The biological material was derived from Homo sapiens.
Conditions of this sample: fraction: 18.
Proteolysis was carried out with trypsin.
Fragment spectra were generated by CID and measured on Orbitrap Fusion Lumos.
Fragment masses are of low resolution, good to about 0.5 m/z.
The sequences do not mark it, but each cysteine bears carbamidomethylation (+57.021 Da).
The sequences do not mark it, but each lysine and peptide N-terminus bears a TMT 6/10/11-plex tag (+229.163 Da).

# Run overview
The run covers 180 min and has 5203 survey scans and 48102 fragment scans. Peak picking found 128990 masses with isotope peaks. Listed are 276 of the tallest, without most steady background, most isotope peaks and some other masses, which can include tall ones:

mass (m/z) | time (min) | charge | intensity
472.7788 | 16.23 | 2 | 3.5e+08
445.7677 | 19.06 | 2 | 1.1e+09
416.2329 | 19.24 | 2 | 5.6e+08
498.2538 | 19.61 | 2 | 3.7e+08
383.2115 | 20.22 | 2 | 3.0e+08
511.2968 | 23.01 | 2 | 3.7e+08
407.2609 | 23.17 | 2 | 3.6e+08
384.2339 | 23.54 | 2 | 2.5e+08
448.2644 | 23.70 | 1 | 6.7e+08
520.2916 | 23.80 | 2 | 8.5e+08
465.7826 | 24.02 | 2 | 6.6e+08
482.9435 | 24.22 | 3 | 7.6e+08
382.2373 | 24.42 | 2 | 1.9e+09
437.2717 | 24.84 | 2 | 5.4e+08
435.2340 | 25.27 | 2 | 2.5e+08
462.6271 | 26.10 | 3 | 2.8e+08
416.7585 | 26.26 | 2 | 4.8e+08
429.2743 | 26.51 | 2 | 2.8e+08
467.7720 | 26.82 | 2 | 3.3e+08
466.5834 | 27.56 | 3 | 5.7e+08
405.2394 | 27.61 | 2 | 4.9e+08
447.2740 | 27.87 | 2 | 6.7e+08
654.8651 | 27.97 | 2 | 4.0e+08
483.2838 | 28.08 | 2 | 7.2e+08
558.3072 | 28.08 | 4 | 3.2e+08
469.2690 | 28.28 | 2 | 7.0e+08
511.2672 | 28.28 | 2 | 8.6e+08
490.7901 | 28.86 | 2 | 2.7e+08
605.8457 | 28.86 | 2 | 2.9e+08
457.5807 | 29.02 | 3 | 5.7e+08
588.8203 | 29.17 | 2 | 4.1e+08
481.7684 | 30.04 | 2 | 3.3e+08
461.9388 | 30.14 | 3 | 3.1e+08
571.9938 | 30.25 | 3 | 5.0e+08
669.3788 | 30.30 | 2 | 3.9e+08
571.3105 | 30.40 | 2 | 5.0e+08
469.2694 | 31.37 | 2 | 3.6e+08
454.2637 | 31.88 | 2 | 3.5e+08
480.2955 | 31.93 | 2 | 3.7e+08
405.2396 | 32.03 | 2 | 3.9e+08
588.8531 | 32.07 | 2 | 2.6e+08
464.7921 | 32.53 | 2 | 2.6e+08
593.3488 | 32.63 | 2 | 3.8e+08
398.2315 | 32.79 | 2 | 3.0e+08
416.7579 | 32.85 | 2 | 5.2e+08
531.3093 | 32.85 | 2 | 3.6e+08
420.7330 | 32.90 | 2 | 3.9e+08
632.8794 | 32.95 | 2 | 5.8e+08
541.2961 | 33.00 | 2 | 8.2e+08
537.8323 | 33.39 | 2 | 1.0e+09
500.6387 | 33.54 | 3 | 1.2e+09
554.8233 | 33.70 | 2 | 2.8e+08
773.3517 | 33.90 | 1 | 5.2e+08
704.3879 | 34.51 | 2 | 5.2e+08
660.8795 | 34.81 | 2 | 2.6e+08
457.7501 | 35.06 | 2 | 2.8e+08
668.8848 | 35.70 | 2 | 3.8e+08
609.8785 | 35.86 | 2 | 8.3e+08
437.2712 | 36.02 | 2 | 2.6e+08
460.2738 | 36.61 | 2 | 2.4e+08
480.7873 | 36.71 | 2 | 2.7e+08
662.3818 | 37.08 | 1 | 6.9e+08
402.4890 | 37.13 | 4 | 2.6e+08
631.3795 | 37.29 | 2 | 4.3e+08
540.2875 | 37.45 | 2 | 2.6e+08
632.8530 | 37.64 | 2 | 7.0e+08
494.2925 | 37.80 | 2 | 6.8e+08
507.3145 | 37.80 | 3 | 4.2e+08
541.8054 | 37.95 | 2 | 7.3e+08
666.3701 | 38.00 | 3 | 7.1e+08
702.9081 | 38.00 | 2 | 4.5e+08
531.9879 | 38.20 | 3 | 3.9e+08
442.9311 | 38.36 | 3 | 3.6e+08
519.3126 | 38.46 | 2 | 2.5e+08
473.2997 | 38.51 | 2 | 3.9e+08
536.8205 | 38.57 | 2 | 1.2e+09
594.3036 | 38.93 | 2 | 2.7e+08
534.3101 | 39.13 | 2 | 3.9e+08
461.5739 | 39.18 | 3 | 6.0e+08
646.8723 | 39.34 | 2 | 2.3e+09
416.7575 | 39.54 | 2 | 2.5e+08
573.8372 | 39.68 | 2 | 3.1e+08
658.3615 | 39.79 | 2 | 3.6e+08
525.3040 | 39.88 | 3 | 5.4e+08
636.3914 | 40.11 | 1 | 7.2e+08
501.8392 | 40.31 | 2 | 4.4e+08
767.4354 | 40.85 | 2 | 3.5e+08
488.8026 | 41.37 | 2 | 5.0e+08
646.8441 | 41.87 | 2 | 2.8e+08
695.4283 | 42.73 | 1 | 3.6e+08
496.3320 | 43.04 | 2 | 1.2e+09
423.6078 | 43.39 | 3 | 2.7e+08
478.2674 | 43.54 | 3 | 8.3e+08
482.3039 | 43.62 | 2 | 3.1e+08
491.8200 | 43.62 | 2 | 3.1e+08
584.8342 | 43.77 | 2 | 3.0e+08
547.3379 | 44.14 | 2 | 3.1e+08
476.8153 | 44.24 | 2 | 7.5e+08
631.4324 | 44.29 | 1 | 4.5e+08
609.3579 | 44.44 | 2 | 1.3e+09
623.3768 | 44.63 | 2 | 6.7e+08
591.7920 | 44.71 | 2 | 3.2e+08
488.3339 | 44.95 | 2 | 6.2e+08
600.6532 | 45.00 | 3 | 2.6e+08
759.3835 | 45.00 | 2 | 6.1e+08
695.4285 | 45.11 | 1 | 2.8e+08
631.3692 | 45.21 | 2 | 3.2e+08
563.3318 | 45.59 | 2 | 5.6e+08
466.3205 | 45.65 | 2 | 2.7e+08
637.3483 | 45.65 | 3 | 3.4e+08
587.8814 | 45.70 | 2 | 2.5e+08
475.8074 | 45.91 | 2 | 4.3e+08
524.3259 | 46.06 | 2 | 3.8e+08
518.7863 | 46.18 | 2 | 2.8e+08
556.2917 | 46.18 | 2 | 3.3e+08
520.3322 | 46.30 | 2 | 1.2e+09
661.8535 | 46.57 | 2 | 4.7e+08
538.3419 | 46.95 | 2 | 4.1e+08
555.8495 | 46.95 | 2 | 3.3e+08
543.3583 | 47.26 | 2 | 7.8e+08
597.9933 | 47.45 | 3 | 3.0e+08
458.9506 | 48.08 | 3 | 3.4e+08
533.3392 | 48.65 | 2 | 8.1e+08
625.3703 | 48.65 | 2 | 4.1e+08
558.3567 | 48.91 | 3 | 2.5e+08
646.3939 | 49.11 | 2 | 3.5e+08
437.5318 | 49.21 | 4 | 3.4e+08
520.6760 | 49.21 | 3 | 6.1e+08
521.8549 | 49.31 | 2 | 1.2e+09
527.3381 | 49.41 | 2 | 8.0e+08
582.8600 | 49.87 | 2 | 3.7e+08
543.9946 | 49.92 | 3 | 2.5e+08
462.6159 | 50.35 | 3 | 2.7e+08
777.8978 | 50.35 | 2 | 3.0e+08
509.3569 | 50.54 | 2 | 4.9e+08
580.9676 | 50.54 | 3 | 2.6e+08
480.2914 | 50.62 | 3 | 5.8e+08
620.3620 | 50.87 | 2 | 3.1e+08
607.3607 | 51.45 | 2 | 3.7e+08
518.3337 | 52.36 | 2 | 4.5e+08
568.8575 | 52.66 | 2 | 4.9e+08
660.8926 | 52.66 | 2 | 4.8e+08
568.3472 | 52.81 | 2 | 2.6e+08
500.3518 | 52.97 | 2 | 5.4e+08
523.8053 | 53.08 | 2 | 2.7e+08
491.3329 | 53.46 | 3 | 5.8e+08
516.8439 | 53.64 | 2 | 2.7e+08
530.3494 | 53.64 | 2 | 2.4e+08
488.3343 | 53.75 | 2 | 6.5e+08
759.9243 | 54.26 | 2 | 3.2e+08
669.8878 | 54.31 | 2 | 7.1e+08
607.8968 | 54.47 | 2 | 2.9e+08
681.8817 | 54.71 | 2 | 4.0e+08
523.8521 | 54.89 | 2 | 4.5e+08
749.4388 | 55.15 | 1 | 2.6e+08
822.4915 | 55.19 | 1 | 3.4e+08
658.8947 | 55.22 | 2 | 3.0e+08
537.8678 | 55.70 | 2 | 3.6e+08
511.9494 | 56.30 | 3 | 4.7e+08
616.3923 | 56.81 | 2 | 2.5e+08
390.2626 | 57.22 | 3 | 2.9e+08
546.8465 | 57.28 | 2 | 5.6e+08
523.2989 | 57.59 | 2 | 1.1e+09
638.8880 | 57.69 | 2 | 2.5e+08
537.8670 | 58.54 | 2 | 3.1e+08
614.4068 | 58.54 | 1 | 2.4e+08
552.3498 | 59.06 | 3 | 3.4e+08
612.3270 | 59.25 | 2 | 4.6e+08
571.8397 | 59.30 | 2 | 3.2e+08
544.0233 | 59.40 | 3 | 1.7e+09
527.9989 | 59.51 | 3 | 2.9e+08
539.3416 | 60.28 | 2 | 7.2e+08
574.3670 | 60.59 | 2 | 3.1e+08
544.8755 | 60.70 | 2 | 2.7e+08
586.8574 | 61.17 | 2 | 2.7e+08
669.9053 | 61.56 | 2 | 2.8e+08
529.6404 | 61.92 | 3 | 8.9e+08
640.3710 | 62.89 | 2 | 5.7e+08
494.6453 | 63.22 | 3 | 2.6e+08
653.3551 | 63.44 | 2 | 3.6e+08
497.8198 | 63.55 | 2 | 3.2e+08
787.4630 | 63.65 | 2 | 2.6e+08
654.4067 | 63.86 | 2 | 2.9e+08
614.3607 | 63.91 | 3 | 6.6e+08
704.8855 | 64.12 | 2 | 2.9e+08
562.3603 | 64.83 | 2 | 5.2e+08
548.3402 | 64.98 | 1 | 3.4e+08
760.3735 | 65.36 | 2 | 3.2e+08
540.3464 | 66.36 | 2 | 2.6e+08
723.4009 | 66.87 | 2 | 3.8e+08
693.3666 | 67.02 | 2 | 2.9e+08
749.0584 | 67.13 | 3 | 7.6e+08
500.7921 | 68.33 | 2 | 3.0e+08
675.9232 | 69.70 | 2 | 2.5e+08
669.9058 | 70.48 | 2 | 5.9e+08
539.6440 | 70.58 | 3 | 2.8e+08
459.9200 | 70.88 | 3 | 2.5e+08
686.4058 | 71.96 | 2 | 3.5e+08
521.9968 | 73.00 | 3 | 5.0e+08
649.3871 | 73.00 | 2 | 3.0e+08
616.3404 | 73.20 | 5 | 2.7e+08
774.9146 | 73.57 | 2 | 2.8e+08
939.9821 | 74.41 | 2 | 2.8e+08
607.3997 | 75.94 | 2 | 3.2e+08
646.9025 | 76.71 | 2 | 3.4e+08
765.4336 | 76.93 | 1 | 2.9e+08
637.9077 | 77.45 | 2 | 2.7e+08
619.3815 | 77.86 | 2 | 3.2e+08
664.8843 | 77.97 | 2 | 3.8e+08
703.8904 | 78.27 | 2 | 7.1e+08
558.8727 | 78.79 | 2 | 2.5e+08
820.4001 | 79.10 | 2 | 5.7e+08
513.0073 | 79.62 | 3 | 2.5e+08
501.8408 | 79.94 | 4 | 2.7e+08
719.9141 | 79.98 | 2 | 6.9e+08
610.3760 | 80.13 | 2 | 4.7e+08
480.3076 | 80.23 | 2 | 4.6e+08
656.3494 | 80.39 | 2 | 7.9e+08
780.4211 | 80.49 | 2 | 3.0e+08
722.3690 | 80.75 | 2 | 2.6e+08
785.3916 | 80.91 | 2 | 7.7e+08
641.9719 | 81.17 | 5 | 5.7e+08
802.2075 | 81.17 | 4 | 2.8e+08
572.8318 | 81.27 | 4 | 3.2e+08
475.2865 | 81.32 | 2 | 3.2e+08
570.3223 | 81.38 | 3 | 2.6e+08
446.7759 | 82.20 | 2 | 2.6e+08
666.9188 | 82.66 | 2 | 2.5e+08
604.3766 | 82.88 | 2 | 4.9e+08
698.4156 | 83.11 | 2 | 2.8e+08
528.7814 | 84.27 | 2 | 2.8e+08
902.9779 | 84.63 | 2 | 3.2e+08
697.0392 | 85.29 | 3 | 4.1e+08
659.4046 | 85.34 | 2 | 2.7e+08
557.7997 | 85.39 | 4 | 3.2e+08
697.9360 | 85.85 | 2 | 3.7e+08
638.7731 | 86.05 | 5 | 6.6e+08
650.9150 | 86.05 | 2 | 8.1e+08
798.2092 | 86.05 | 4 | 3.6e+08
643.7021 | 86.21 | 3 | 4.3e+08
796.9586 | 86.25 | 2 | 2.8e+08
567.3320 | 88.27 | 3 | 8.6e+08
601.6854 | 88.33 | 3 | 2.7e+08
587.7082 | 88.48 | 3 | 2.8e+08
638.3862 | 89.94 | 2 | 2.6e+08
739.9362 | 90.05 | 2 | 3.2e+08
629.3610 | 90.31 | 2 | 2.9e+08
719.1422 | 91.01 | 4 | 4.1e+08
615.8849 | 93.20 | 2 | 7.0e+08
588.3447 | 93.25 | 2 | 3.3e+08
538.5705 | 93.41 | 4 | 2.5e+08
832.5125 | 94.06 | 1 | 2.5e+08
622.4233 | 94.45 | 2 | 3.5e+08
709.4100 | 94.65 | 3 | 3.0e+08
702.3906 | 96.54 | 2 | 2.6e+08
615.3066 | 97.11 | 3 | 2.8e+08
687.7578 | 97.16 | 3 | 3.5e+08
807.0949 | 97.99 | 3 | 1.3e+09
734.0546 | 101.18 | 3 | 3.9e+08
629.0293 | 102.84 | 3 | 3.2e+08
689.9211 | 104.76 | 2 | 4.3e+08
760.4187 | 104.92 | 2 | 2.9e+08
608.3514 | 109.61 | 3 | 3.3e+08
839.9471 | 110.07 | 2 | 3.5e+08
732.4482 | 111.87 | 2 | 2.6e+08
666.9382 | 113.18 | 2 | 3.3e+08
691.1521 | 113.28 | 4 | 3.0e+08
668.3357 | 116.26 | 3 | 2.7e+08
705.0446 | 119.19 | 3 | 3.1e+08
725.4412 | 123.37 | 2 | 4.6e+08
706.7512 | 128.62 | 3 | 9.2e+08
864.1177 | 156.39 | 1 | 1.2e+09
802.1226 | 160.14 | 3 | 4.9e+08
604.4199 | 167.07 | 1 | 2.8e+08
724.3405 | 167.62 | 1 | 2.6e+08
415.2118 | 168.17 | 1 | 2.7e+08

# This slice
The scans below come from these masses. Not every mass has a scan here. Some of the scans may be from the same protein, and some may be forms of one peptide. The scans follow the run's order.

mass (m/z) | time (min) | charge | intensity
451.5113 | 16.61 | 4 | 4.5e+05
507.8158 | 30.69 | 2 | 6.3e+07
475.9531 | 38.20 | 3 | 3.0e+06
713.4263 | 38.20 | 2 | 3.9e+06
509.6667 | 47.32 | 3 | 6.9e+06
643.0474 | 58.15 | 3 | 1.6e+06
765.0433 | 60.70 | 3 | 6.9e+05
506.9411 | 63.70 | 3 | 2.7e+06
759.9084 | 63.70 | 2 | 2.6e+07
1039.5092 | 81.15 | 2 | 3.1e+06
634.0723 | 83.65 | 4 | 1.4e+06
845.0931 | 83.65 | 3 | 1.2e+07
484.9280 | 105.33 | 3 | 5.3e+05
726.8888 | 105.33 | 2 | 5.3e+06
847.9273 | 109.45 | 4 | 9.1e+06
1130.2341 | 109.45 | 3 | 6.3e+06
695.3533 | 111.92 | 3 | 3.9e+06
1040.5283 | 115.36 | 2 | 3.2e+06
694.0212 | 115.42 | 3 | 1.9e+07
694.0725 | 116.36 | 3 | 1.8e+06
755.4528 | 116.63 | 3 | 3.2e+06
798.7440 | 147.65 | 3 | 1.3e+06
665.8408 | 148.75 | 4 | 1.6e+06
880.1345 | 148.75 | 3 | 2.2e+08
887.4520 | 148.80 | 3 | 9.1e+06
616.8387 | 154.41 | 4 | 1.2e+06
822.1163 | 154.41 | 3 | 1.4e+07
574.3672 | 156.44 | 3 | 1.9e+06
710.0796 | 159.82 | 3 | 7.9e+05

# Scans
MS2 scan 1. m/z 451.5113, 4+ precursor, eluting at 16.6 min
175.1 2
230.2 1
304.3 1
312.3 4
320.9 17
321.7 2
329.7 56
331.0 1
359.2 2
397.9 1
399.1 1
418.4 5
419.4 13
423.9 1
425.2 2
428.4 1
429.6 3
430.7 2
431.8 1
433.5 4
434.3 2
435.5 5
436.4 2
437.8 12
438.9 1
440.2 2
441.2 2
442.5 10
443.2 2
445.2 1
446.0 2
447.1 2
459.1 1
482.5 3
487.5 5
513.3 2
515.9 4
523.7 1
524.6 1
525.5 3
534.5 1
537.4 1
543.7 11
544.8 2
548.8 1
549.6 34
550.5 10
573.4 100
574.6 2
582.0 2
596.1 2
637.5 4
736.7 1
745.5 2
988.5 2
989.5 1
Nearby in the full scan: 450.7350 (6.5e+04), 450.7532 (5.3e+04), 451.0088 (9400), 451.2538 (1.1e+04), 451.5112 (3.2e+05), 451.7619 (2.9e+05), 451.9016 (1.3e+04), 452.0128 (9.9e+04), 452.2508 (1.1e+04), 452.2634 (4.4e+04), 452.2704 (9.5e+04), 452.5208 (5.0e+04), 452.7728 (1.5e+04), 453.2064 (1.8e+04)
Marked peaks: none
Match: unidentified

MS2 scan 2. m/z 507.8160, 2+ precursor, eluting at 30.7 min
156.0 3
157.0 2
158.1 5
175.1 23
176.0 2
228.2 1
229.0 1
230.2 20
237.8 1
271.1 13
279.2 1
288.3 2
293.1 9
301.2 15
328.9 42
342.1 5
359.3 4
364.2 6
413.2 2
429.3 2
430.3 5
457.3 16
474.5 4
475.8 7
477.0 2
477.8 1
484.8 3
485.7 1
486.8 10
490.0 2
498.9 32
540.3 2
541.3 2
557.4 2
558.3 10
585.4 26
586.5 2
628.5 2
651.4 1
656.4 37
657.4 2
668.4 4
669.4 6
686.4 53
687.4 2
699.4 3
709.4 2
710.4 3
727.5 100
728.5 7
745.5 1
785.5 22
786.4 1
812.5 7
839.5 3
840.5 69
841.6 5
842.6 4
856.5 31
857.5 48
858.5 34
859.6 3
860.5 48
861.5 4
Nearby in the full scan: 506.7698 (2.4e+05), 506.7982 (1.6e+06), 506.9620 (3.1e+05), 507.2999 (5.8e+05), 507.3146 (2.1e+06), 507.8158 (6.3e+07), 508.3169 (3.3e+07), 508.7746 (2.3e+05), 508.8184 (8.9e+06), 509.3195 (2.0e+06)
Marked peaks:
y1-NH3+	158.1
y1+	175.1
y2+	288.3
a1+	301.2
y3+	359.3
y4+	430.3
b2+	457.3
parent-H2O++	498.9
a3+	557.4
y5+	558.3
b3+	585.4
b3+ iso1	586.5
b4+	656.4
b4+ iso1	657.4
y6-H2O+	668.4
y6-NH3+	669.4
y6+	686.4
y6+ iso1	687.4
a5+	699.4
b5-NH3+	710.4
b5+	727.5
b5+ iso1	728.5
a6+	812.5
b6+	840.5
b6+ iso1	841.6
Match: VQQAALR (confidence 99%)
Source protein: Ribosome biogenesis protein NOP53 (NOP53, Q9NZM5)

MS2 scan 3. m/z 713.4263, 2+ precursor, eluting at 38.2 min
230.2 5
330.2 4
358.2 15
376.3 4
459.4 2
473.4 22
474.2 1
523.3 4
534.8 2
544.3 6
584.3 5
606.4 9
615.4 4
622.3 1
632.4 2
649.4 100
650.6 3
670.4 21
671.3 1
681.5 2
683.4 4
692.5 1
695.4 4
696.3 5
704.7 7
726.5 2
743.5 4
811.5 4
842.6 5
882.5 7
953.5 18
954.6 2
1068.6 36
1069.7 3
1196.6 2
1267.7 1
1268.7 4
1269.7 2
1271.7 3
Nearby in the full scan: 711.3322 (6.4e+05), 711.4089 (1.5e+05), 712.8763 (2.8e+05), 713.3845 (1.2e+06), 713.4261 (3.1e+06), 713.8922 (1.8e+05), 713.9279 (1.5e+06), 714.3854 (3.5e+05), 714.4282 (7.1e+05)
Marked peaks:
a1+	330.2
b1+	358.2
y1+	376.3
y2+	473.4
y2+ iso1	474.2
y3+	544.3
b3+	584.3
y4+	615.4
b4+	683.4
y5-NH3+	726.5
y5+	743.5
b5+	811.5
y6+	842.6
b6+	882.5
b7+	953.5
y8+	1068.6
y8+ iso1	1069.7
Match: QPEVQAAPK (confidence 99%)
Source protein: Coiled-coil domain-containing protein 137 (CCDC137, Q6PK04)

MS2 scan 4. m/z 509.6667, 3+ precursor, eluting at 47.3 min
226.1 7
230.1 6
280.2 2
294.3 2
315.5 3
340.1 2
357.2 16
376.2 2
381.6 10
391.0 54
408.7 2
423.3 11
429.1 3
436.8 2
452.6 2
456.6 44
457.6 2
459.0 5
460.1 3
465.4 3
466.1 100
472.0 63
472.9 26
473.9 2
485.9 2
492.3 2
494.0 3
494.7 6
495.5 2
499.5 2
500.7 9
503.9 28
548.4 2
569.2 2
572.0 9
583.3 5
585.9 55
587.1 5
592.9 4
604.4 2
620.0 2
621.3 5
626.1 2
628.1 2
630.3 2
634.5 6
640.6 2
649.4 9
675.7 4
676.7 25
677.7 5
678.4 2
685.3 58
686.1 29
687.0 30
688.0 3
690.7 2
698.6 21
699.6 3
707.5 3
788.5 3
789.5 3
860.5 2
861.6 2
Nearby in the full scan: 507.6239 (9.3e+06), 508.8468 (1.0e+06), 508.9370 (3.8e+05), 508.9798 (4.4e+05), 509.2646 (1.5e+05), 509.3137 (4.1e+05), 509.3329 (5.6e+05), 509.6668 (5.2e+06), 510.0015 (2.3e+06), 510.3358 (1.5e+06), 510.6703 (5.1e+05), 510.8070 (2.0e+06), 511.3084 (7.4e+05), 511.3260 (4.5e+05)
Marked peaks:
y3+	357.2
b4+++	391.0
b5+++	423.3
b6+++	466.1
parent-H2O+++	503.9
y5+	583.3
b4++	585.9
b5++	634.5
b6++	698.6
Match: KKPEPQL (confidence 98%)
Source protein: Coiled-coil domain-containing protein 137 (CCDC137, Q6PK04)

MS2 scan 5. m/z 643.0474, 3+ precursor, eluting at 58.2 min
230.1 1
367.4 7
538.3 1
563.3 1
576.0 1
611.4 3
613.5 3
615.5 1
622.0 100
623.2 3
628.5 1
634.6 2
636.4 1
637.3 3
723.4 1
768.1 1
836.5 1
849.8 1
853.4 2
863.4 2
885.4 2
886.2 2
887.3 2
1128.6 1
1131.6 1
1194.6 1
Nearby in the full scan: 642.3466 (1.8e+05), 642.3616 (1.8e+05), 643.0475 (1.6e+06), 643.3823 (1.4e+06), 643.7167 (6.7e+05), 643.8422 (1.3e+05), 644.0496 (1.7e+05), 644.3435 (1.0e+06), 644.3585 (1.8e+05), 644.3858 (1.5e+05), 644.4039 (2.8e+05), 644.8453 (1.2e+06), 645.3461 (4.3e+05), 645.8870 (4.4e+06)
Marked peaks:
y2++	367.4
parent-H2O+++	637.3
b9+	1194.6
Match: YLGAM[Oxidation]QVADKK (confidence 90%)
Source protein: Beta-catenin-like protein 1 (CTNNBL1, Q8WYA6)

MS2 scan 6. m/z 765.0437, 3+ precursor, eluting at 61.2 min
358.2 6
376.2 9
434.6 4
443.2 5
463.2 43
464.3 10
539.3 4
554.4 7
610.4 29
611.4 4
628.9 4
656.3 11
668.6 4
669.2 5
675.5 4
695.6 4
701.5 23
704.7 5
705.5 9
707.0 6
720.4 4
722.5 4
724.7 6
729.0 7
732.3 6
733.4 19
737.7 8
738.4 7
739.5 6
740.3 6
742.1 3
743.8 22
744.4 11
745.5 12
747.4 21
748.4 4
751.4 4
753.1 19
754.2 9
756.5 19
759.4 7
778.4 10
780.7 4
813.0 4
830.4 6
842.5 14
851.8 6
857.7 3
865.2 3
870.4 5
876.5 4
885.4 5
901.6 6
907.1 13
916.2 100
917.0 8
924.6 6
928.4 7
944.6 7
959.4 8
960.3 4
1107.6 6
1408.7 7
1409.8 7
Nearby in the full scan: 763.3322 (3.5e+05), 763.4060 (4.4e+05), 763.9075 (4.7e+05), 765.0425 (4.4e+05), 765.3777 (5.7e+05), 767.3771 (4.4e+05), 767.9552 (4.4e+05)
Marked peaks:
y1+	376.2
y5++	443.2
y2+	463.2
y2+ iso1	464.3
b8++	554.4
y3+	610.4
y3+ iso1	611.4
b4+	656.3
y9++	675.5
y4-H2O+	720.4
y10++	732.3
y4+	738.4
b12++	778.4
b6+	830.4
b13++	842.5
y5+	885.4
b14-H2O++	907.1
b14++	916.2
b7+	944.6
b15++	959.4
b8+	1107.6
b11+	1408.7
b11+ iso1	1409.8
Match: QGQISSNYDDAM[Oxidation]QFSK (confidence 99%)
Source protein: Zinc finger protein 281 (ZNF281, Q9Y2X9)

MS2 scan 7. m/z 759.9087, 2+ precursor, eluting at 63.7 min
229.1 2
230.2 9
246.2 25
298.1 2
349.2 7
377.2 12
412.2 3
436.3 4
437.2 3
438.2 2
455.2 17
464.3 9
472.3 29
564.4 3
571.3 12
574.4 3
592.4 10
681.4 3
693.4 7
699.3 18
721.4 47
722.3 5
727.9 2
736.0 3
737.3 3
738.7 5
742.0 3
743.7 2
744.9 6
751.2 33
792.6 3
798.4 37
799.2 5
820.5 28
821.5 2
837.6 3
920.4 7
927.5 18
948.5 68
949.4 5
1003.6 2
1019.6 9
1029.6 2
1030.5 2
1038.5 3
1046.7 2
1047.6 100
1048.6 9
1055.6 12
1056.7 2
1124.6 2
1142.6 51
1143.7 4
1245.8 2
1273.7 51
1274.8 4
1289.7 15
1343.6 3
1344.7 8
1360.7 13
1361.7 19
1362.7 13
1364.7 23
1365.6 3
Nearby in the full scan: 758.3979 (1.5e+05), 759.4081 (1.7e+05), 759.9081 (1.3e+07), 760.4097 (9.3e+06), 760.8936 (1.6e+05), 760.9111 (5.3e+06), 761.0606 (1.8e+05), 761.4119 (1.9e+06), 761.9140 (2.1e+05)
Marked peaks:
y2-NH3+	229.1
y2+	246.2
a1+	349.2
b1+	377.2
a2+	436.3
y4-NH3+ or y8-H2O++	455.2
b2+	464.3
y4+	472.3
a3+	564.4
y5+	571.3
b3-H2O+	574.4
b3+	592.4
y6-H2O+	681.4
a4+	693.4
y6+	699.3
b4+	721.4
b4+ iso1	722.3
parent-H2O++	751.2
y7+	798.4
b5+	820.5
b5+ iso1	821.5
y8+	927.5
b6+	948.5
b6+ iso1	949.4
a7+	1019.6
b7-H2O+	1029.6
y9-NH3+	1038.5
b7+	1047.6
b7+ iso1	1048.6
y9+	1055.6
y9+ iso1	1056.7
y10-H2O+	1124.6
y10+	1142.6
y10+ iso1	1143.7
b9+	1273.7
b9+ iso1	1274.8
b10+	1344.7
Match: FSQEVQVPEAR (confidence 99%)
Source protein: Ribonucleoside-diphosphate reductase subunit M2 B (RRM2B, Q7LG56)

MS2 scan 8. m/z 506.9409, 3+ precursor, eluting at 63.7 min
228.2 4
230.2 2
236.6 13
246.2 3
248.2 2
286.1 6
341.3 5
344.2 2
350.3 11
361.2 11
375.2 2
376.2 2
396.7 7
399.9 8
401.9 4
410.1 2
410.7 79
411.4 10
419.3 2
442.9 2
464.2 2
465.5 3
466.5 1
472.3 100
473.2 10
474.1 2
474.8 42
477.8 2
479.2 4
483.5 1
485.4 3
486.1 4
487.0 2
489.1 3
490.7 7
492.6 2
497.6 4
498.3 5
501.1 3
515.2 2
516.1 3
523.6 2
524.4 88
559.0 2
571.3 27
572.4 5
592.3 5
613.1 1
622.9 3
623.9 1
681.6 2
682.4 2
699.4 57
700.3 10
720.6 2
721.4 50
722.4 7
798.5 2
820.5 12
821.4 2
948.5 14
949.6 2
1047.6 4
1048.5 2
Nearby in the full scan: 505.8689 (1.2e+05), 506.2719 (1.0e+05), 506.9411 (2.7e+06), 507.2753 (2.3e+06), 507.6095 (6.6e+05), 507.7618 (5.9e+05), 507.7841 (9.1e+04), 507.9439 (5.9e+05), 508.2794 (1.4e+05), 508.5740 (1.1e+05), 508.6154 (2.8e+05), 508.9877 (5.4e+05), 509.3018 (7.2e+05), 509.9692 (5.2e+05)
The same neutral mass as scan 7, in a different charge state and at about the same time. Recurring here: scan 7's b5+, b6+, b7+, y2+, y4+, y5+, y6+ and y7+.
Marked peaks:
y2-H2O+	228.2
y4++	236.6
y2+	246.2
y5++	286.1
y6-H2O++	341.3
y6++	350.3
b4++	361.2
y7++	399.9
b5++	410.7
y4+	472.3
y4+ iso1	473.2
b6++	474.8
b7++	524.4
y5+	571.3
y5+ iso1	572.4
b3+	592.3
y6+	699.4
y6+ iso1	700.3
b4+	721.4
b4+ iso1	722.4
y7+	798.5
b5+	820.5
b5+ iso1	821.4
b6+	948.5
b6+ iso1	949.6
b7+	1047.6
b7+ iso1	1048.5
Match: FSQEVQVPEAR (confidence 99%)
Source protein: Ribonucleoside-diphosphate reductase subunit M2 B (RRM2B, Q7LG56)

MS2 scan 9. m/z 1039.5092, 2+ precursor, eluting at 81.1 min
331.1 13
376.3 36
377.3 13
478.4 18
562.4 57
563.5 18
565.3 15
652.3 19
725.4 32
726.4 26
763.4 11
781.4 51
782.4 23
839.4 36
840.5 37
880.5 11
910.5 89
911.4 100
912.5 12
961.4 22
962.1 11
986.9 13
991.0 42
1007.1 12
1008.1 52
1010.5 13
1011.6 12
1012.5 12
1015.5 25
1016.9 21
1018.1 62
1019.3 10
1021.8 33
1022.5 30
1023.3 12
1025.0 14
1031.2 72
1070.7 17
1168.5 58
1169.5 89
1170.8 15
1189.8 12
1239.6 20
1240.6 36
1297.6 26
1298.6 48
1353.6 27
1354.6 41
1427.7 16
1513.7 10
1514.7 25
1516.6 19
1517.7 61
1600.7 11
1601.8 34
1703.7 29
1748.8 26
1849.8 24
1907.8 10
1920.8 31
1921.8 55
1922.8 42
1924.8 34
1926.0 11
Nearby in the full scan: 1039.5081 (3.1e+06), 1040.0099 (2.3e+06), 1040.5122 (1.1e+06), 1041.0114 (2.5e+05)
Marked peaks:
b1+	331.1
y1+	376.3
y1+ iso1	377.3
b2+	478.4
y2+	562.4
y2+ iso1	563.5
b3+	565.3
b4+	652.3
y3+	725.4
b5-H2O+	763.4
b5+	781.4
b5+ iso1	782.4
y4+	839.4
y5+	910.5
y6-NH3+	1022.5
y7+ or b8+	1168.5
b9+	1239.6
y8+	1297.6
b10+	1353.6
y10+	1513.7
b11+	1516.6
y11+	1600.7
Match: TFSSEEEEANYWK (confidence 99%)
Source protein: Nuclear distribution protein nudE homolog 1 (NDE1, Q9NXR1)

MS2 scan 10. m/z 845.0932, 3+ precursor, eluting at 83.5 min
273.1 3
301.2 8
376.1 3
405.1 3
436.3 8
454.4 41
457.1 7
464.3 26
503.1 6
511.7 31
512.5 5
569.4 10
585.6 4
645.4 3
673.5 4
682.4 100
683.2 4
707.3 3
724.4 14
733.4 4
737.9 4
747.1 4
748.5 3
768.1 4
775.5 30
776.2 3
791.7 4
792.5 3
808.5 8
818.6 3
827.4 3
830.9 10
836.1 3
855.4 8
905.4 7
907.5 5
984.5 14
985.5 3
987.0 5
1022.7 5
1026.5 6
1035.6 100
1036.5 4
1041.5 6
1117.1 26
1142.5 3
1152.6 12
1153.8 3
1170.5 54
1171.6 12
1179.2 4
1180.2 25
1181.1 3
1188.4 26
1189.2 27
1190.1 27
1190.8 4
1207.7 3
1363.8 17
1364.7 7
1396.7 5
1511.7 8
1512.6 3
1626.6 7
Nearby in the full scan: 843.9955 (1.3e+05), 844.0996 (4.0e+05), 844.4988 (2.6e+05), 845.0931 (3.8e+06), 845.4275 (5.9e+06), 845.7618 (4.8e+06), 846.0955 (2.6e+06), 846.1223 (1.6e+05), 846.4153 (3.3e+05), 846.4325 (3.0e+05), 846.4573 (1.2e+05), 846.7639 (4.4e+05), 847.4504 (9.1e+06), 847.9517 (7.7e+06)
Marked peaks:
b1+	301.2
a2+	436.3
y5++	454.4
b2+	464.3
y6++	511.7
y7++	569.4
y3+	645.4
y9-H2O++	673.5
y9++	682.4
b4+	724.4
y10-H2O++	737.9
y10++	747.1
y11++	775.5
y4+	808.5
y12-H2O++	830.9
b5+	855.4
y13++	905.4
y5+	907.5
b6+	984.5
b6+ iso1	985.5
y14++	987.0
y6+	1022.7
y15-H2O++	1026.5
y15++	1035.6
b7+	1041.5
y16++	1117.1
b8-H2O+	1152.6
b8-H2O+ iso1	1153.8
b8+	1170.5
b8+ iso1	1171.6
b16++	1180.2
y9+	1363.8
y9+ iso1	1364.7
b10+	1396.7
b11+	1511.7
b11+ iso1	1512.6
b12+	1626.6
Match: AYPYMEGEPEDDVYLKR (confidence 99%)
Source protein: Large ribosomal subunit protein uL1m (MRPL1, Q9BYD6)

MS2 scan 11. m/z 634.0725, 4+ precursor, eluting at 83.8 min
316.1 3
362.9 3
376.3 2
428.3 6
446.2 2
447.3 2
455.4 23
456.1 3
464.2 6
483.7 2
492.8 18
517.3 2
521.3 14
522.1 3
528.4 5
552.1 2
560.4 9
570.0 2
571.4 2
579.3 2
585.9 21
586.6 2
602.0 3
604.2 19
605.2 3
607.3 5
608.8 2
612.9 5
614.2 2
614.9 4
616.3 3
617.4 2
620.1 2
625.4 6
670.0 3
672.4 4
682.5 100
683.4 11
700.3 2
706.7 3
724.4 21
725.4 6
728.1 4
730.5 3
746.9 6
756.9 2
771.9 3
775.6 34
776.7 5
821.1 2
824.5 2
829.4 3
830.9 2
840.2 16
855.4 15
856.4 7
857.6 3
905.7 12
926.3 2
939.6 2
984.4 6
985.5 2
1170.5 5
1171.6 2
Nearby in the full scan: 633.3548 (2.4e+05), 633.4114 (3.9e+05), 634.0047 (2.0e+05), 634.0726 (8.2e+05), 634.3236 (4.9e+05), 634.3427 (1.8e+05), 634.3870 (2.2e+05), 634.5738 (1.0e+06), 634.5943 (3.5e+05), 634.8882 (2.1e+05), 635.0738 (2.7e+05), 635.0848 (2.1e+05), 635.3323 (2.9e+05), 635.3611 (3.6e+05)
Same neutral mass as scan 10, at another charge and at about the same time. Recurring here: scan 10's b4+, b5+, b6+, b8+, y9++, y10++, y11++ and y13++.
Marked peaks:
b2-H2O+	446.2
y9+++	455.4
b2+	464.2
b6++ or y10-NH3+++	492.8
b7++	521.3
y12+++ or y7-H2O++	560.4
b8++	585.9
y13+++	604.2
y9++	682.5
b4+	724.4
b4+ iso1	725.4
y10++	746.9
y11++	775.6
y12++	840.2
b5+	855.4
b5+ iso1	856.4
y13++	905.7
b6+	984.4
b6+ iso1	985.5
b8+	1170.5
b8+ iso1	1171.6
Match: AYPYMEGEPEDDVYLKR (confidence 90%)
Source protein: Large ribosomal subunit protein uL1m (MRPL1, Q9BYD6)

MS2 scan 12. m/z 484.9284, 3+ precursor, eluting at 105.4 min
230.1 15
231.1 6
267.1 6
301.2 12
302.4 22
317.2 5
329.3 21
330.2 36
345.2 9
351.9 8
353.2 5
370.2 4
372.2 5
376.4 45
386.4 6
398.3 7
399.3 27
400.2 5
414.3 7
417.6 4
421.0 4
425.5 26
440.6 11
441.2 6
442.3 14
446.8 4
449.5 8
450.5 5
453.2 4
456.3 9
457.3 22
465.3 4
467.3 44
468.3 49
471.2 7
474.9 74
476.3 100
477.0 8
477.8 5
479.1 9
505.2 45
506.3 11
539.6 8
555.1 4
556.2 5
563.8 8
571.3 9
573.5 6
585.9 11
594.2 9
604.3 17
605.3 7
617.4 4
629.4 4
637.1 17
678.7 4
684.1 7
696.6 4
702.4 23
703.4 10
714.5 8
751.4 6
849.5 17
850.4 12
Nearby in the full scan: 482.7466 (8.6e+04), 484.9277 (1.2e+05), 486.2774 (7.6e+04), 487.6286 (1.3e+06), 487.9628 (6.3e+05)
Marked peaks:
a1+	301.2
b1+	329.3
b4++	351.9
y6++	376.4
a2+	414.3
b5++	425.5
y7++	440.6
b2+	442.3
b6++	474.9
parent-H2O+++	479.1
y4+	505.2
b7++	539.6
b3+	573.5
y5+	604.3
y5+ iso1	605.3
b4+	702.4
b4+ iso1	703.4
y6+	751.4
b5+	849.5
Match: VLMEFVENSR (confidence 99%)
Source protein: Choline transporter-like protein 1 (SLC44A1, Q8WWI5)

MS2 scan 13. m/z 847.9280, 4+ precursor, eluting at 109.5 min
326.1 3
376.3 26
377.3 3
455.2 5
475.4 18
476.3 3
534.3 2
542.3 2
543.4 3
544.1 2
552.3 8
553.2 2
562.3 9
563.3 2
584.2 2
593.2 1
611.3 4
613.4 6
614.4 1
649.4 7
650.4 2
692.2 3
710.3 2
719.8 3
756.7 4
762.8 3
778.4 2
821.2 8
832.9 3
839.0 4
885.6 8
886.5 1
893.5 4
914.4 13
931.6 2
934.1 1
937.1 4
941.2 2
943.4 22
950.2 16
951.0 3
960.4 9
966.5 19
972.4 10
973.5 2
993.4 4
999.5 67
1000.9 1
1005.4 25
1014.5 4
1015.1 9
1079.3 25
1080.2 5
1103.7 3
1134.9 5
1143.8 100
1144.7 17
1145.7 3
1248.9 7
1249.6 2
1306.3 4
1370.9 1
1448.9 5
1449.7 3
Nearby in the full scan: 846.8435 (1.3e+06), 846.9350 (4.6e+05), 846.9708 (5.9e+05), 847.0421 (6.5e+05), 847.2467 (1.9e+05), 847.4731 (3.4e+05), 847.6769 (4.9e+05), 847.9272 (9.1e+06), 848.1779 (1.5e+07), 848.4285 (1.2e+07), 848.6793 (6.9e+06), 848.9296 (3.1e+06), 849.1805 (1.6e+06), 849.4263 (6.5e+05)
Marked peaks:
y1+	376.3
y1+ iso1	377.3
y2+	475.4
y2+ iso1	476.3
y8++	552.3
y3+	562.3
y3+ iso1	563.3
y4+	649.4
y4+ iso1	650.4
y5+	778.4
b12++	821.2
b13++	885.6
y6+	893.5
b14++	950.2
b15-H2O++	1005.4
b15++	1014.5
b16++	1079.3
y8+	1103.7
b17++	1143.8
b19++	1248.9
b20++	1306.3
Match: LLQIIDRDGEEEEEEEEPLDESSVK (confidence 99%)
Source protein: Beta-catenin-like protein 1 (CTNNBL1, Q8WYA6)

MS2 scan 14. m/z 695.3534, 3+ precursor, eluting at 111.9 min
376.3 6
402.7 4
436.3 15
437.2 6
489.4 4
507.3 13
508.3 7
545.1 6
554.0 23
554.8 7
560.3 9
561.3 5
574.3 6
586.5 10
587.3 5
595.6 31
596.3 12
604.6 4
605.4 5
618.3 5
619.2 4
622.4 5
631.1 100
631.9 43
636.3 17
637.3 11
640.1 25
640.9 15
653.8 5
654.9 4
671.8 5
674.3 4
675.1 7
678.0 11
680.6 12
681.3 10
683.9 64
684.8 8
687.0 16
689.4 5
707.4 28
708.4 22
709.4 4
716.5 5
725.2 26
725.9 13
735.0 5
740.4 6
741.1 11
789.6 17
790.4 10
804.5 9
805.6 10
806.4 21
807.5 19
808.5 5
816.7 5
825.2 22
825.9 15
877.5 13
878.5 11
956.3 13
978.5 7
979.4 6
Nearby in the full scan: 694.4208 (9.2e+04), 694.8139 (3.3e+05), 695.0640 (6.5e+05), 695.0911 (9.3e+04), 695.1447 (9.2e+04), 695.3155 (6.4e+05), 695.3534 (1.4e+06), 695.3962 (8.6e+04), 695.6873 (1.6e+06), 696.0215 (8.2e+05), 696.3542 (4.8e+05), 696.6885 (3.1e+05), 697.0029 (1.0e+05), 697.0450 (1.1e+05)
Marked peaks:
y3+	436.3
y3+ iso1	437.2
y4+	507.3
b8++	554.0
b3+	560.3
b9-H2O++	595.6
y5-H2O+	618.3
b10-H2O++	631.1
y5+	636.3
b10++	640.1
b11-H2O++	680.6
y6+	707.4
b12++	725.2
b13++	789.6
b5+	804.5
y7+	806.4
b14++	825.2
y8+	877.5
y9+	978.5
Match: AVCMLSNTTAVAEAW[Trp->Kynurenin]AR (confidence 85%) or other (confidence 15%)
Source protein: Tubulin alpha-1C chain (TUBA1C, Q9BQE3)

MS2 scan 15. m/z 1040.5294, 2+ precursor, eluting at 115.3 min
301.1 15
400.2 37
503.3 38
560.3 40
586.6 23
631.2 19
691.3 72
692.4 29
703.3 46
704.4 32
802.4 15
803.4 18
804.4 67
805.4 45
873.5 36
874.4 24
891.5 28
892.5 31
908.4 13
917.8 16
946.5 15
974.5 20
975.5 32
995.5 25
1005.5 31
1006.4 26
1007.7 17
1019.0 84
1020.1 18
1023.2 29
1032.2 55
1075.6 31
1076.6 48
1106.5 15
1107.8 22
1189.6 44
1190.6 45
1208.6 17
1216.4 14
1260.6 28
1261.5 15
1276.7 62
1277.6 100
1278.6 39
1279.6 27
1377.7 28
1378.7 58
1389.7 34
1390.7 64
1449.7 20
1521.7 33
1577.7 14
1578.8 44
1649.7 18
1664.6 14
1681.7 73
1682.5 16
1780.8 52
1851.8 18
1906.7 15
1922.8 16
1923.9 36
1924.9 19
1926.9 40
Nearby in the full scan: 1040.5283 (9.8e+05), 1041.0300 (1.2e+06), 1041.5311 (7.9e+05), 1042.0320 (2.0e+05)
Compared with scan 14, the neutral mass is about 3.99 Da lighter. Shared peaks include scan 14's b3+ and b5+. Moved by the same mass: scan 14's y4+ to 503.3, y6+ to 703.3, y7+ to 802.4, y8+ to 873.5, y9+ to 974.5.
Marked peaks:
b1+	301.1
b2+	400.2
y4+	503.3
b3+	560.3
b4+	691.3
b4+ iso1	692.4
y6+	703.3
y7+	802.4
b5+	804.4
y8+	873.5
y8+ iso1	874.4
b6+	891.5
y9+	974.5
b7+	1005.5
y10+	1075.6
b8+	1106.5
y11+	1189.6
b9-NH3+	1190.6
b10-H2O+	1260.6
b10-H2O+ iso1	1261.5
y12+	1276.7
b11+	1377.7
y13+	1389.7
b13+	1577.7
Match: AVCMLSNTTAVAEAWAR (confidence 99%)
Source protein: Tubulin alpha-1C chain (TUBA1C, Q9BQE3)

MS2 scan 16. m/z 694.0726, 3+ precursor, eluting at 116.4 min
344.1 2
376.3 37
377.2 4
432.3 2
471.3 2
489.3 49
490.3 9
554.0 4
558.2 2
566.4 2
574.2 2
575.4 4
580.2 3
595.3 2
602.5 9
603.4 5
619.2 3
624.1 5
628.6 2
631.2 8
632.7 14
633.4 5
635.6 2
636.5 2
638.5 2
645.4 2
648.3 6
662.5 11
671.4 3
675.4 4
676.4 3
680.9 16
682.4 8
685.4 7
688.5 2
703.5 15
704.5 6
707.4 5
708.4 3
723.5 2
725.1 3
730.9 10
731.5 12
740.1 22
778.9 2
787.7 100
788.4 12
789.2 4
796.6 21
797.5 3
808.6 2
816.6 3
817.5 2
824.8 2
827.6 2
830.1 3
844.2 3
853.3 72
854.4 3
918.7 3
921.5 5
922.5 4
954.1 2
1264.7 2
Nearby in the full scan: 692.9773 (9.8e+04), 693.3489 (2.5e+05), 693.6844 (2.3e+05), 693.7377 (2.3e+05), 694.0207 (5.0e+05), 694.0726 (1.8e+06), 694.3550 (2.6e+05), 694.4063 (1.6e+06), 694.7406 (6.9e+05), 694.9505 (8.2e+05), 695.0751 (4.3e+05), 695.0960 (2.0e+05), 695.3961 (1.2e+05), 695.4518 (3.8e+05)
Marked peaks:
y1+	376.3
y1+ iso1	377.2
y2-H2O+	471.3
y2+	489.3
b8++	575.4
y3+	602.5
b9++	632.7
y4-H2O+	685.4
y4+	703.5
y4+ iso1	704.5
b4+	707.4
b4+ iso1	708.4
b11-H2O++	730.9
b11++	740.1
y12++	787.7
b12++	796.6
y5+	816.6
y5+ iso1	817.5
b13++	853.3
b6+	921.5
b9+	1264.7
Match: YNSLTINNDITLLK (confidence 99%)
Source protein: Chymotrypsinogen A (P00766, Bos taurus), a common contaminant

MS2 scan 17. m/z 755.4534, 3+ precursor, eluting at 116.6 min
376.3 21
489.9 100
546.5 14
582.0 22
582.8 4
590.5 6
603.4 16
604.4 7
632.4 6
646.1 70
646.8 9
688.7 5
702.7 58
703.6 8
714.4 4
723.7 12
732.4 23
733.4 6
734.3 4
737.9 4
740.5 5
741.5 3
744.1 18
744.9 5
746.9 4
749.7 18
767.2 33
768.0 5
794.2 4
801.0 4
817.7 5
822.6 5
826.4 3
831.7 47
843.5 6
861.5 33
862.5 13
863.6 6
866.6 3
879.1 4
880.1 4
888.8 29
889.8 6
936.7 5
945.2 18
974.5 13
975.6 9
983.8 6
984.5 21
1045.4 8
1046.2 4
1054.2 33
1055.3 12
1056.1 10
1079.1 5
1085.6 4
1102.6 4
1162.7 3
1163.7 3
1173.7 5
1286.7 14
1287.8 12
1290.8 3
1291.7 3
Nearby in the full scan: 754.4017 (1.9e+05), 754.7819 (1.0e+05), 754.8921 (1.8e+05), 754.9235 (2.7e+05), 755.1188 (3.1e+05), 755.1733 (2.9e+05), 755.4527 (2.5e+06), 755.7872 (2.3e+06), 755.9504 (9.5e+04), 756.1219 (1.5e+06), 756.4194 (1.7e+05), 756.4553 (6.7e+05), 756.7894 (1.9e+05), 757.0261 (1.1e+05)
Marked peaks:
y1+	376.3
b4++	489.9
b5++	546.5
b6++	582.0
y3+	603.4
y3+ iso1	604.4
b7++	646.1
b8++	702.7
y4-H2O+	714.4
y4+	732.4
b9++	767.2
b10++	831.7
y5-H2O+	843.5
y5+	861.5
y5+ iso1	862.5
b11++	888.8
b12++	945.2
y6+	974.5
y6+ iso1	975.6
y7-NH3+	1085.6
y7+	1102.6
b6+	1162.7
y8+	1173.7
y9+	1286.7
y9+ iso1	1287.8
b7+	1290.8
Match: YKLDIAQLEENLK (confidence 99%)
Source protein: Hyaluronan mediated motility receptor (HMMR, O75330)

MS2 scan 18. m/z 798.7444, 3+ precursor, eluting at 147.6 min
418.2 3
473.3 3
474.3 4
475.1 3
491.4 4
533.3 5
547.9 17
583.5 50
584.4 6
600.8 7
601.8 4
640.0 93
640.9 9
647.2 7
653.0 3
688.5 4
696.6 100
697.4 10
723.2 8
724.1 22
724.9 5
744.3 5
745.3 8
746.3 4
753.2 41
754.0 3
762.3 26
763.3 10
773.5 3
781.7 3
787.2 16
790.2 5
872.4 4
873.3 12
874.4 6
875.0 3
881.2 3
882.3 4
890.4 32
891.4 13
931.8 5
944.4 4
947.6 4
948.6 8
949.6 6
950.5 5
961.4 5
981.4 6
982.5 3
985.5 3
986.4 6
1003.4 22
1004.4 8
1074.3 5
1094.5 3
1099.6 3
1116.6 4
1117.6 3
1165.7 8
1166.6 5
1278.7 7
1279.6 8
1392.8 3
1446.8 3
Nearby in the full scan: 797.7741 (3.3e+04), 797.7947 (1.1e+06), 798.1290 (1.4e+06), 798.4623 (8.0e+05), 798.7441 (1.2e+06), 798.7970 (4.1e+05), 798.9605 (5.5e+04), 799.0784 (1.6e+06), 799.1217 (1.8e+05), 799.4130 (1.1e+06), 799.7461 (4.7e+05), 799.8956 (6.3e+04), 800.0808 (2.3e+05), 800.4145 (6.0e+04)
Marked peaks:
y3+	418.2
y4+	533.3
b7++	547.9
b8++	583.5
b9++	640.0
y5+	647.2
b10++	696.6
y6-NH3+	745.3
y6-NH3+ iso1	746.3
b11++	753.2
y6+	762.3
y6+ iso1	763.3
y7-H2O+	872.4
y7-NH3+	873.3
y7-NH3+ iso1	874.4
y7+	890.4
y7+ iso1	891.4
b6+	981.4
b6+ iso1	982.5
y8-H2O+	985.5
y8-NH3+	986.4
y8+	1003.4
y8+ iso1	1004.4
b7+	1094.5
y9+	1116.6
y9+ iso1	1117.6
b8+	1165.7
b8+ iso1	1166.6
b9+	1278.7
Match: LYCSEVLAILLQDNDENR (confidence 99%)
Source protein: Beta-catenin-like protein 1 (CTNNBL1, Q8WYA6)

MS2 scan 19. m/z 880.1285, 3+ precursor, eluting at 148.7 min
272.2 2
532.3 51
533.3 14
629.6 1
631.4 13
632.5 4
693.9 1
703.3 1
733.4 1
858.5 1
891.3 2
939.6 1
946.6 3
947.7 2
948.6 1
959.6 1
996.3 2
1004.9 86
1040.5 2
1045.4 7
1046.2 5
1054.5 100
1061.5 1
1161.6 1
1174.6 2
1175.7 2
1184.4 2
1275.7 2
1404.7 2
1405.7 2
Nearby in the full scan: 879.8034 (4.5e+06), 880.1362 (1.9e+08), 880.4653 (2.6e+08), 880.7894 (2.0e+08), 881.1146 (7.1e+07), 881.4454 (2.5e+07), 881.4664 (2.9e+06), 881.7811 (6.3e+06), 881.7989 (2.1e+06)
Marked peaks:
y2+	272.2
y4+	532.3
y4+ iso1	533.3
y5+	631.4
y5+ iso1	632.5
b5+	733.4
y7+	858.5
b14++	891.3
b7+	946.6
b7+ iso1	947.7
y8+	959.6
b16++	1004.9
b17++	1054.5
b9+	1174.6
b9+ iso1	1175.7
b10+	1275.7
b11+	1404.7
b11+ iso1	1405.7
Match: FDGALNVDLTEFQTNLVPYPR (confidence 99%)
Source protein: Tubulin alpha-1C chain (TUBA1C, Q9BQE3) (or a close relative)

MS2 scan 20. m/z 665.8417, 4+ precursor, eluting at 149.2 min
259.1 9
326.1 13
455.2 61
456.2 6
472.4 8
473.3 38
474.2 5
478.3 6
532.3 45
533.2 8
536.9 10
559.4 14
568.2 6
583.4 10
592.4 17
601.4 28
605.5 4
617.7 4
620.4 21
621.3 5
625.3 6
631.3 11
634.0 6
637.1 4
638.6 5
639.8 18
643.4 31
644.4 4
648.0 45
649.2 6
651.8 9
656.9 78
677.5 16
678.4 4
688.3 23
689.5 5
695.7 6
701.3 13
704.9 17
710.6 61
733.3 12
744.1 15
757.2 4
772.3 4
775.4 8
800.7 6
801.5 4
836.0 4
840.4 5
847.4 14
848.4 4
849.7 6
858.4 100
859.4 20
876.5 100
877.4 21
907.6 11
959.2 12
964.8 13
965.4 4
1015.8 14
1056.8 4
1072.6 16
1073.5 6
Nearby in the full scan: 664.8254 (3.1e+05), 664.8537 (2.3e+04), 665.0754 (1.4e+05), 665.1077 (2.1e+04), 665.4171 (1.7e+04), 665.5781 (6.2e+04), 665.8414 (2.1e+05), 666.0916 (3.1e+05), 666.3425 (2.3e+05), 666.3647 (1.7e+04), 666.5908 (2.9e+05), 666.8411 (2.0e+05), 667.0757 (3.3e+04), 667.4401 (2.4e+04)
Relative to scan 19, the neutral mass is about 21.97 Da heavier. Recurring here: scan 19's b5+, y4+, y5+ and y7+. Shifted by that mass, divided by the ion's charge: scan 19's b16++ to 1015.8.
Marked peaks:
y4+	532.3
y4+ iso1	533.2
a4+	592.4
y10++	617.7
b4+	620.4
b4+ iso1	621.3
y5+	631.3
b11-H2O++	704.9
b5+	733.3
y12++ or y6+	744.1
y13++	800.7
y7-H2O+	840.4
b6+	847.4
b6+ iso1	848.4
y7+	858.4
y7+ iso1	859.4
y15++	907.6
b15++	959.2
y16++	964.8
b16++	1015.8
Match: FDGALNVDLTEFQTNLVPYPR, carrying a sodium ion in place of a proton (+21.982 Da) at an undetermined site (confidence 90%)
Source protein: Tubulin alpha-1C chain (TUBA1C, Q9BQE3) (or a close relative)

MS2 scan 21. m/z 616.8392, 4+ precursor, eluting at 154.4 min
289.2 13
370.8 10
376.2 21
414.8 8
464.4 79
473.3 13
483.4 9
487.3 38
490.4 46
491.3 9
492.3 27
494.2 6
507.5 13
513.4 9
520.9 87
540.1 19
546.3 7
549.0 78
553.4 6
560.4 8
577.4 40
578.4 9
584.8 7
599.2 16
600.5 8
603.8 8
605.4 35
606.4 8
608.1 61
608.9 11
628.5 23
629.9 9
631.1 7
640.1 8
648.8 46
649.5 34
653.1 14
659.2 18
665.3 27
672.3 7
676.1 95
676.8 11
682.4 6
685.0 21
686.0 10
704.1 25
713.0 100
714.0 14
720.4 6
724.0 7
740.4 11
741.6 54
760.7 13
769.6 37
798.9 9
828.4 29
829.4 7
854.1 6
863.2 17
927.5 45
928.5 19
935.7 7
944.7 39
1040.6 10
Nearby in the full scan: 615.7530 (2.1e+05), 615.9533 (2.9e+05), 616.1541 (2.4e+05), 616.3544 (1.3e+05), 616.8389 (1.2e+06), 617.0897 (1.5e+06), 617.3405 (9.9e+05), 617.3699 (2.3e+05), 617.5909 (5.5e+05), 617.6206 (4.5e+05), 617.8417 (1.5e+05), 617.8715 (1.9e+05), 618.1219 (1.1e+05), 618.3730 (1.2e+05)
Marked peaks:
a1+ or y3++	289.2
y4++	370.8
y1+	376.2
y2-NH3+	473.3
b3+	487.3
y2+	490.4
y2+ iso1	491.3
y6++	492.3
y7++	549.0
y3-NH3+	560.4
y3+	577.4
y3+ iso1	578.4
b9++	584.8
y8++	605.4
b10++	628.5
y9++	648.8
b11-H2O++	676.1
b11++	685.0
y10++	713.0
y4+	740.4
b12++	741.6
y11++	769.6
b13++	798.9
b6+	828.4
b6+ iso1	829.4
b14-H2O++	854.1
b14++	863.2
b7+	927.5
b7+ iso1	928.5
b15-H2O++	935.7
b15++	944.7
b8+	1040.6
Match: SGIPDEVLQSILDQYSNK (confidence 99%)
Source protein: Zinc finger protein 281 (ZNF281, Q9Y2X9)

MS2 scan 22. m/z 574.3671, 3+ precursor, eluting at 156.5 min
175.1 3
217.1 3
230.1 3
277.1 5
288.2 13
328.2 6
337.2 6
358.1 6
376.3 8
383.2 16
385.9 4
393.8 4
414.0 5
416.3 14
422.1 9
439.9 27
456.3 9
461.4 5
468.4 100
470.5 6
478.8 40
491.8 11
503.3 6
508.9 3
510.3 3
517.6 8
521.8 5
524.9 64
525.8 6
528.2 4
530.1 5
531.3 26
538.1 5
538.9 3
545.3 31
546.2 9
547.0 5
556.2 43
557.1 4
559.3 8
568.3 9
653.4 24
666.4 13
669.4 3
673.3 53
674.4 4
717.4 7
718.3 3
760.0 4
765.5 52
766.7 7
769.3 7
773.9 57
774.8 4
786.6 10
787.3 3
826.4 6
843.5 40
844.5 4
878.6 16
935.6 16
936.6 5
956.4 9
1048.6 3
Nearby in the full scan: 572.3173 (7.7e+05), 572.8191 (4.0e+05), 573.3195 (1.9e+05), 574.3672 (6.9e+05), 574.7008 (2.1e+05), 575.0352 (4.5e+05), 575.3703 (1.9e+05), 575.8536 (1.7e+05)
Marked peaks:
y1+	175.1
y2+	288.2
y5++	337.2
y6++	393.8
y3+	416.3
y7++	422.1
b6++	439.9
b2+	456.3
b7++	468.4
y8++	478.8
b8++	524.9
y4+	545.3
y4+ iso1	546.2
parent-H2O+++	568.3
b10++	653.4
b4+	666.4
y5+	673.3
y5+ iso1	674.4
b11++	717.4
b5+	765.5
b5+ iso1	766.7
y6-NH3+	769.3
b12++	773.9
y6+	786.6
y7-NH3+	826.4
y7+	843.5
y7+ iso1	844.5
b6+	878.6
b7+	935.6
b7+ iso1	936.6
y8+	956.4
b8+	1048.6
Match: LIPLVLGLQEQLR (confidence 99%)
Source protein: Importin-13 (IPO13, O94829)

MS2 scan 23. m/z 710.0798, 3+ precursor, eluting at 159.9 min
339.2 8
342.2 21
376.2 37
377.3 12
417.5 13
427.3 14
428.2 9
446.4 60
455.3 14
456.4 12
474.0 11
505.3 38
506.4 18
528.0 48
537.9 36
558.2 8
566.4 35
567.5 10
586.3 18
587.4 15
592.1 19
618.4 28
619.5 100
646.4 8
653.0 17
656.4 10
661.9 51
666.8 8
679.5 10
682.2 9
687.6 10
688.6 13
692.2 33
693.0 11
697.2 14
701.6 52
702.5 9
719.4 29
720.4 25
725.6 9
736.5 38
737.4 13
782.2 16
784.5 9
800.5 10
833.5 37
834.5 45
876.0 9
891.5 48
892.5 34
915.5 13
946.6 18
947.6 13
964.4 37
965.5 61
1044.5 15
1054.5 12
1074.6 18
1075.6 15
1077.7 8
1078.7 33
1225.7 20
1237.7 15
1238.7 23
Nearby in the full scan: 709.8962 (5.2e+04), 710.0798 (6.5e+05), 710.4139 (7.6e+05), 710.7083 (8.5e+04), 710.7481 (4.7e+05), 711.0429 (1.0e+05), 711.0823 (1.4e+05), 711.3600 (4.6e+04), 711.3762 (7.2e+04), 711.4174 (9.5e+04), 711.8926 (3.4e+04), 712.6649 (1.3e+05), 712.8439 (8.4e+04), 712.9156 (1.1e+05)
Marked peaks:
y1+	376.2
y5++	446.4
b6++	474.0
y6++	528.0
b7++	537.9
y2+	566.4
y2+ iso1	567.5
y7++	592.1
b8++	619.5
y3+	679.5
y9++	697.2
b10++	725.6
b4+	736.5
b4+ iso1	737.4
b11++	782.2
b5+	833.5
y5+	891.5
y5+ iso1	892.5
b6+	946.6
b6+ iso1	947.6
y6+	1054.5
b7+	1074.6
b7+ iso1	1075.6
b8+	1237.7
Match: FVIFPIQYPDIW[Trp->Kynurenin]K (confidence 90%)
Source protein: Ribonucleoside-diphosphate reductase subunit M2 B (RRM2B, Q7LG56)

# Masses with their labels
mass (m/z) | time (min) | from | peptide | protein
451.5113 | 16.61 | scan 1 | unknown | -
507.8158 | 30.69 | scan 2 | VQQAALR | NOP53
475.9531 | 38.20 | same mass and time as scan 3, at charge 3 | QPEVQAAPK | CCDC137
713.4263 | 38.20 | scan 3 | QPEVQAAPK | CCDC137
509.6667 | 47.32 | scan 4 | KKPEPQL | CCDC137
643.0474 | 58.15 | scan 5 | YLGAM[Oxidation]QVADKK | CTNNBL1
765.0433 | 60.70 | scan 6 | QGQISSNYDDAM[Oxidation]QFSK | ZNF281
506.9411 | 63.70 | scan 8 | FSQEVQVPEAR | RRM2B
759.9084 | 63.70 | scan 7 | FSQEVQVPEAR | RRM2B
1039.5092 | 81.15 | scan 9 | TFSSEEEEANYWK | NDE1
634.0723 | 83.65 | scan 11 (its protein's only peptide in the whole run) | AYPYMEGEPEDDVYLKR | MRPL1 (rests on one peptide)
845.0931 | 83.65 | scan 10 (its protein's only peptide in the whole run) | AYPYMEGEPEDDVYLKR | MRPL1 (rests on one peptide)
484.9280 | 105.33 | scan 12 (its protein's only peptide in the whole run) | VLMEFVENSR | SLC44A1 (rests on one peptide)
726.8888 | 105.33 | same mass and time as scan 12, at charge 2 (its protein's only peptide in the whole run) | VLMEFVENSR | SLC44A1 (rests on one peptide)
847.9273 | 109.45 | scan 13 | LLQIIDRDGEEEEEEEEPLDESSVK | CTNNBL1
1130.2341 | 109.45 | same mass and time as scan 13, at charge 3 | LLQIIDRDGEEEEEEEEPLDESSVK | CTNNBL1
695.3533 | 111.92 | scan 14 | AVCMLSNTTAVAEAW[Trp->Kynurenin]AR | TUBA1C
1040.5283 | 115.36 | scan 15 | AVCMLSNTTAVAEAWAR | TUBA1C
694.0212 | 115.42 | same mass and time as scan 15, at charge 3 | AVCMLSNTTAVAEAWAR | TUBA1C
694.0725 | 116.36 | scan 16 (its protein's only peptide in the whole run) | YNSLTINNDITLLK | Chymotrypsinogen A (P00766) of Bos taurus, a contaminant (rests on one peptide)
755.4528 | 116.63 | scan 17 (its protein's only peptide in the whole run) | YKLDIAQLEENLK | HMMR (rests on one peptide)
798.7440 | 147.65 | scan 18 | LYCSEVLAILLQDNDENR | CTNNBL1
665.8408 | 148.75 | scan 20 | FDGALNVDLTEFQTNLVPYPR, carrying a sodium ion in place of a proton (+21.982 Da) at an undetermined site | TUBA1C (or a close relative)
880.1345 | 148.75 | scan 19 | FDGALNVDLTEFQTNLVPYPR | TUBA1C (or a close relative)
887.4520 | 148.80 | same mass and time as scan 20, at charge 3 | FDGALNVDLTEFQTNLVPYPR and a sodium ion in place of a proton (+21.982 Da), position not fixed by the fragments | TUBA1C (or a close relative)
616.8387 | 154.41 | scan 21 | SGIPDEVLQSILDQYSNK | ZNF281
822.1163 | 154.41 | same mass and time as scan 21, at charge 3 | SGIPDEVLQSILDQYSNK | ZNF281
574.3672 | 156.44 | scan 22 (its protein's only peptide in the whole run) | LIPLVLGLQEQLR | IPO13 (rests on one peptide)
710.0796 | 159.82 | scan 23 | FVIFPIQYPDIW[Trp->Kynurenin]K | RRM2B

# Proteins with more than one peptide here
- Scans 3 and 4: 2 peptides of Coiled-coil domain-containing protein 137 (CCDC137, Q6PK04). These scans cover residues 147-155 and 283-289 of its 289 residues.
- Scans 5, 13 and 18: 3 peptides of Beta-catenin-like protein 1 (CTNNBL1, Q8WYA6). These scans cover residues 59-83, 260-277 and 448-458 of its 563 residues.
- Scans 6 and 21: 2 peptides of Zinc finger protein 281 (ZNF281, Q9Y2X9). These scans cover residues 524-539 and 600-617 of its 895 residues.
- Scans 7, 8 and 23: 2 peptides of Ribonucleoside-diphosphate reductase subunit M2 B (RRM2B, Q7LG56). These scans cover residues 42-54 and 111-121 of its 351 residues.
- Scans 14, 15, 19 and 20: 2 peptides of Tubulin alpha-1C chain (TUBA1C, Q9BQE3). These scans cover residues 244-264 and 374-390 of its 449 residues. 1 of the peptides could also come from a close relative.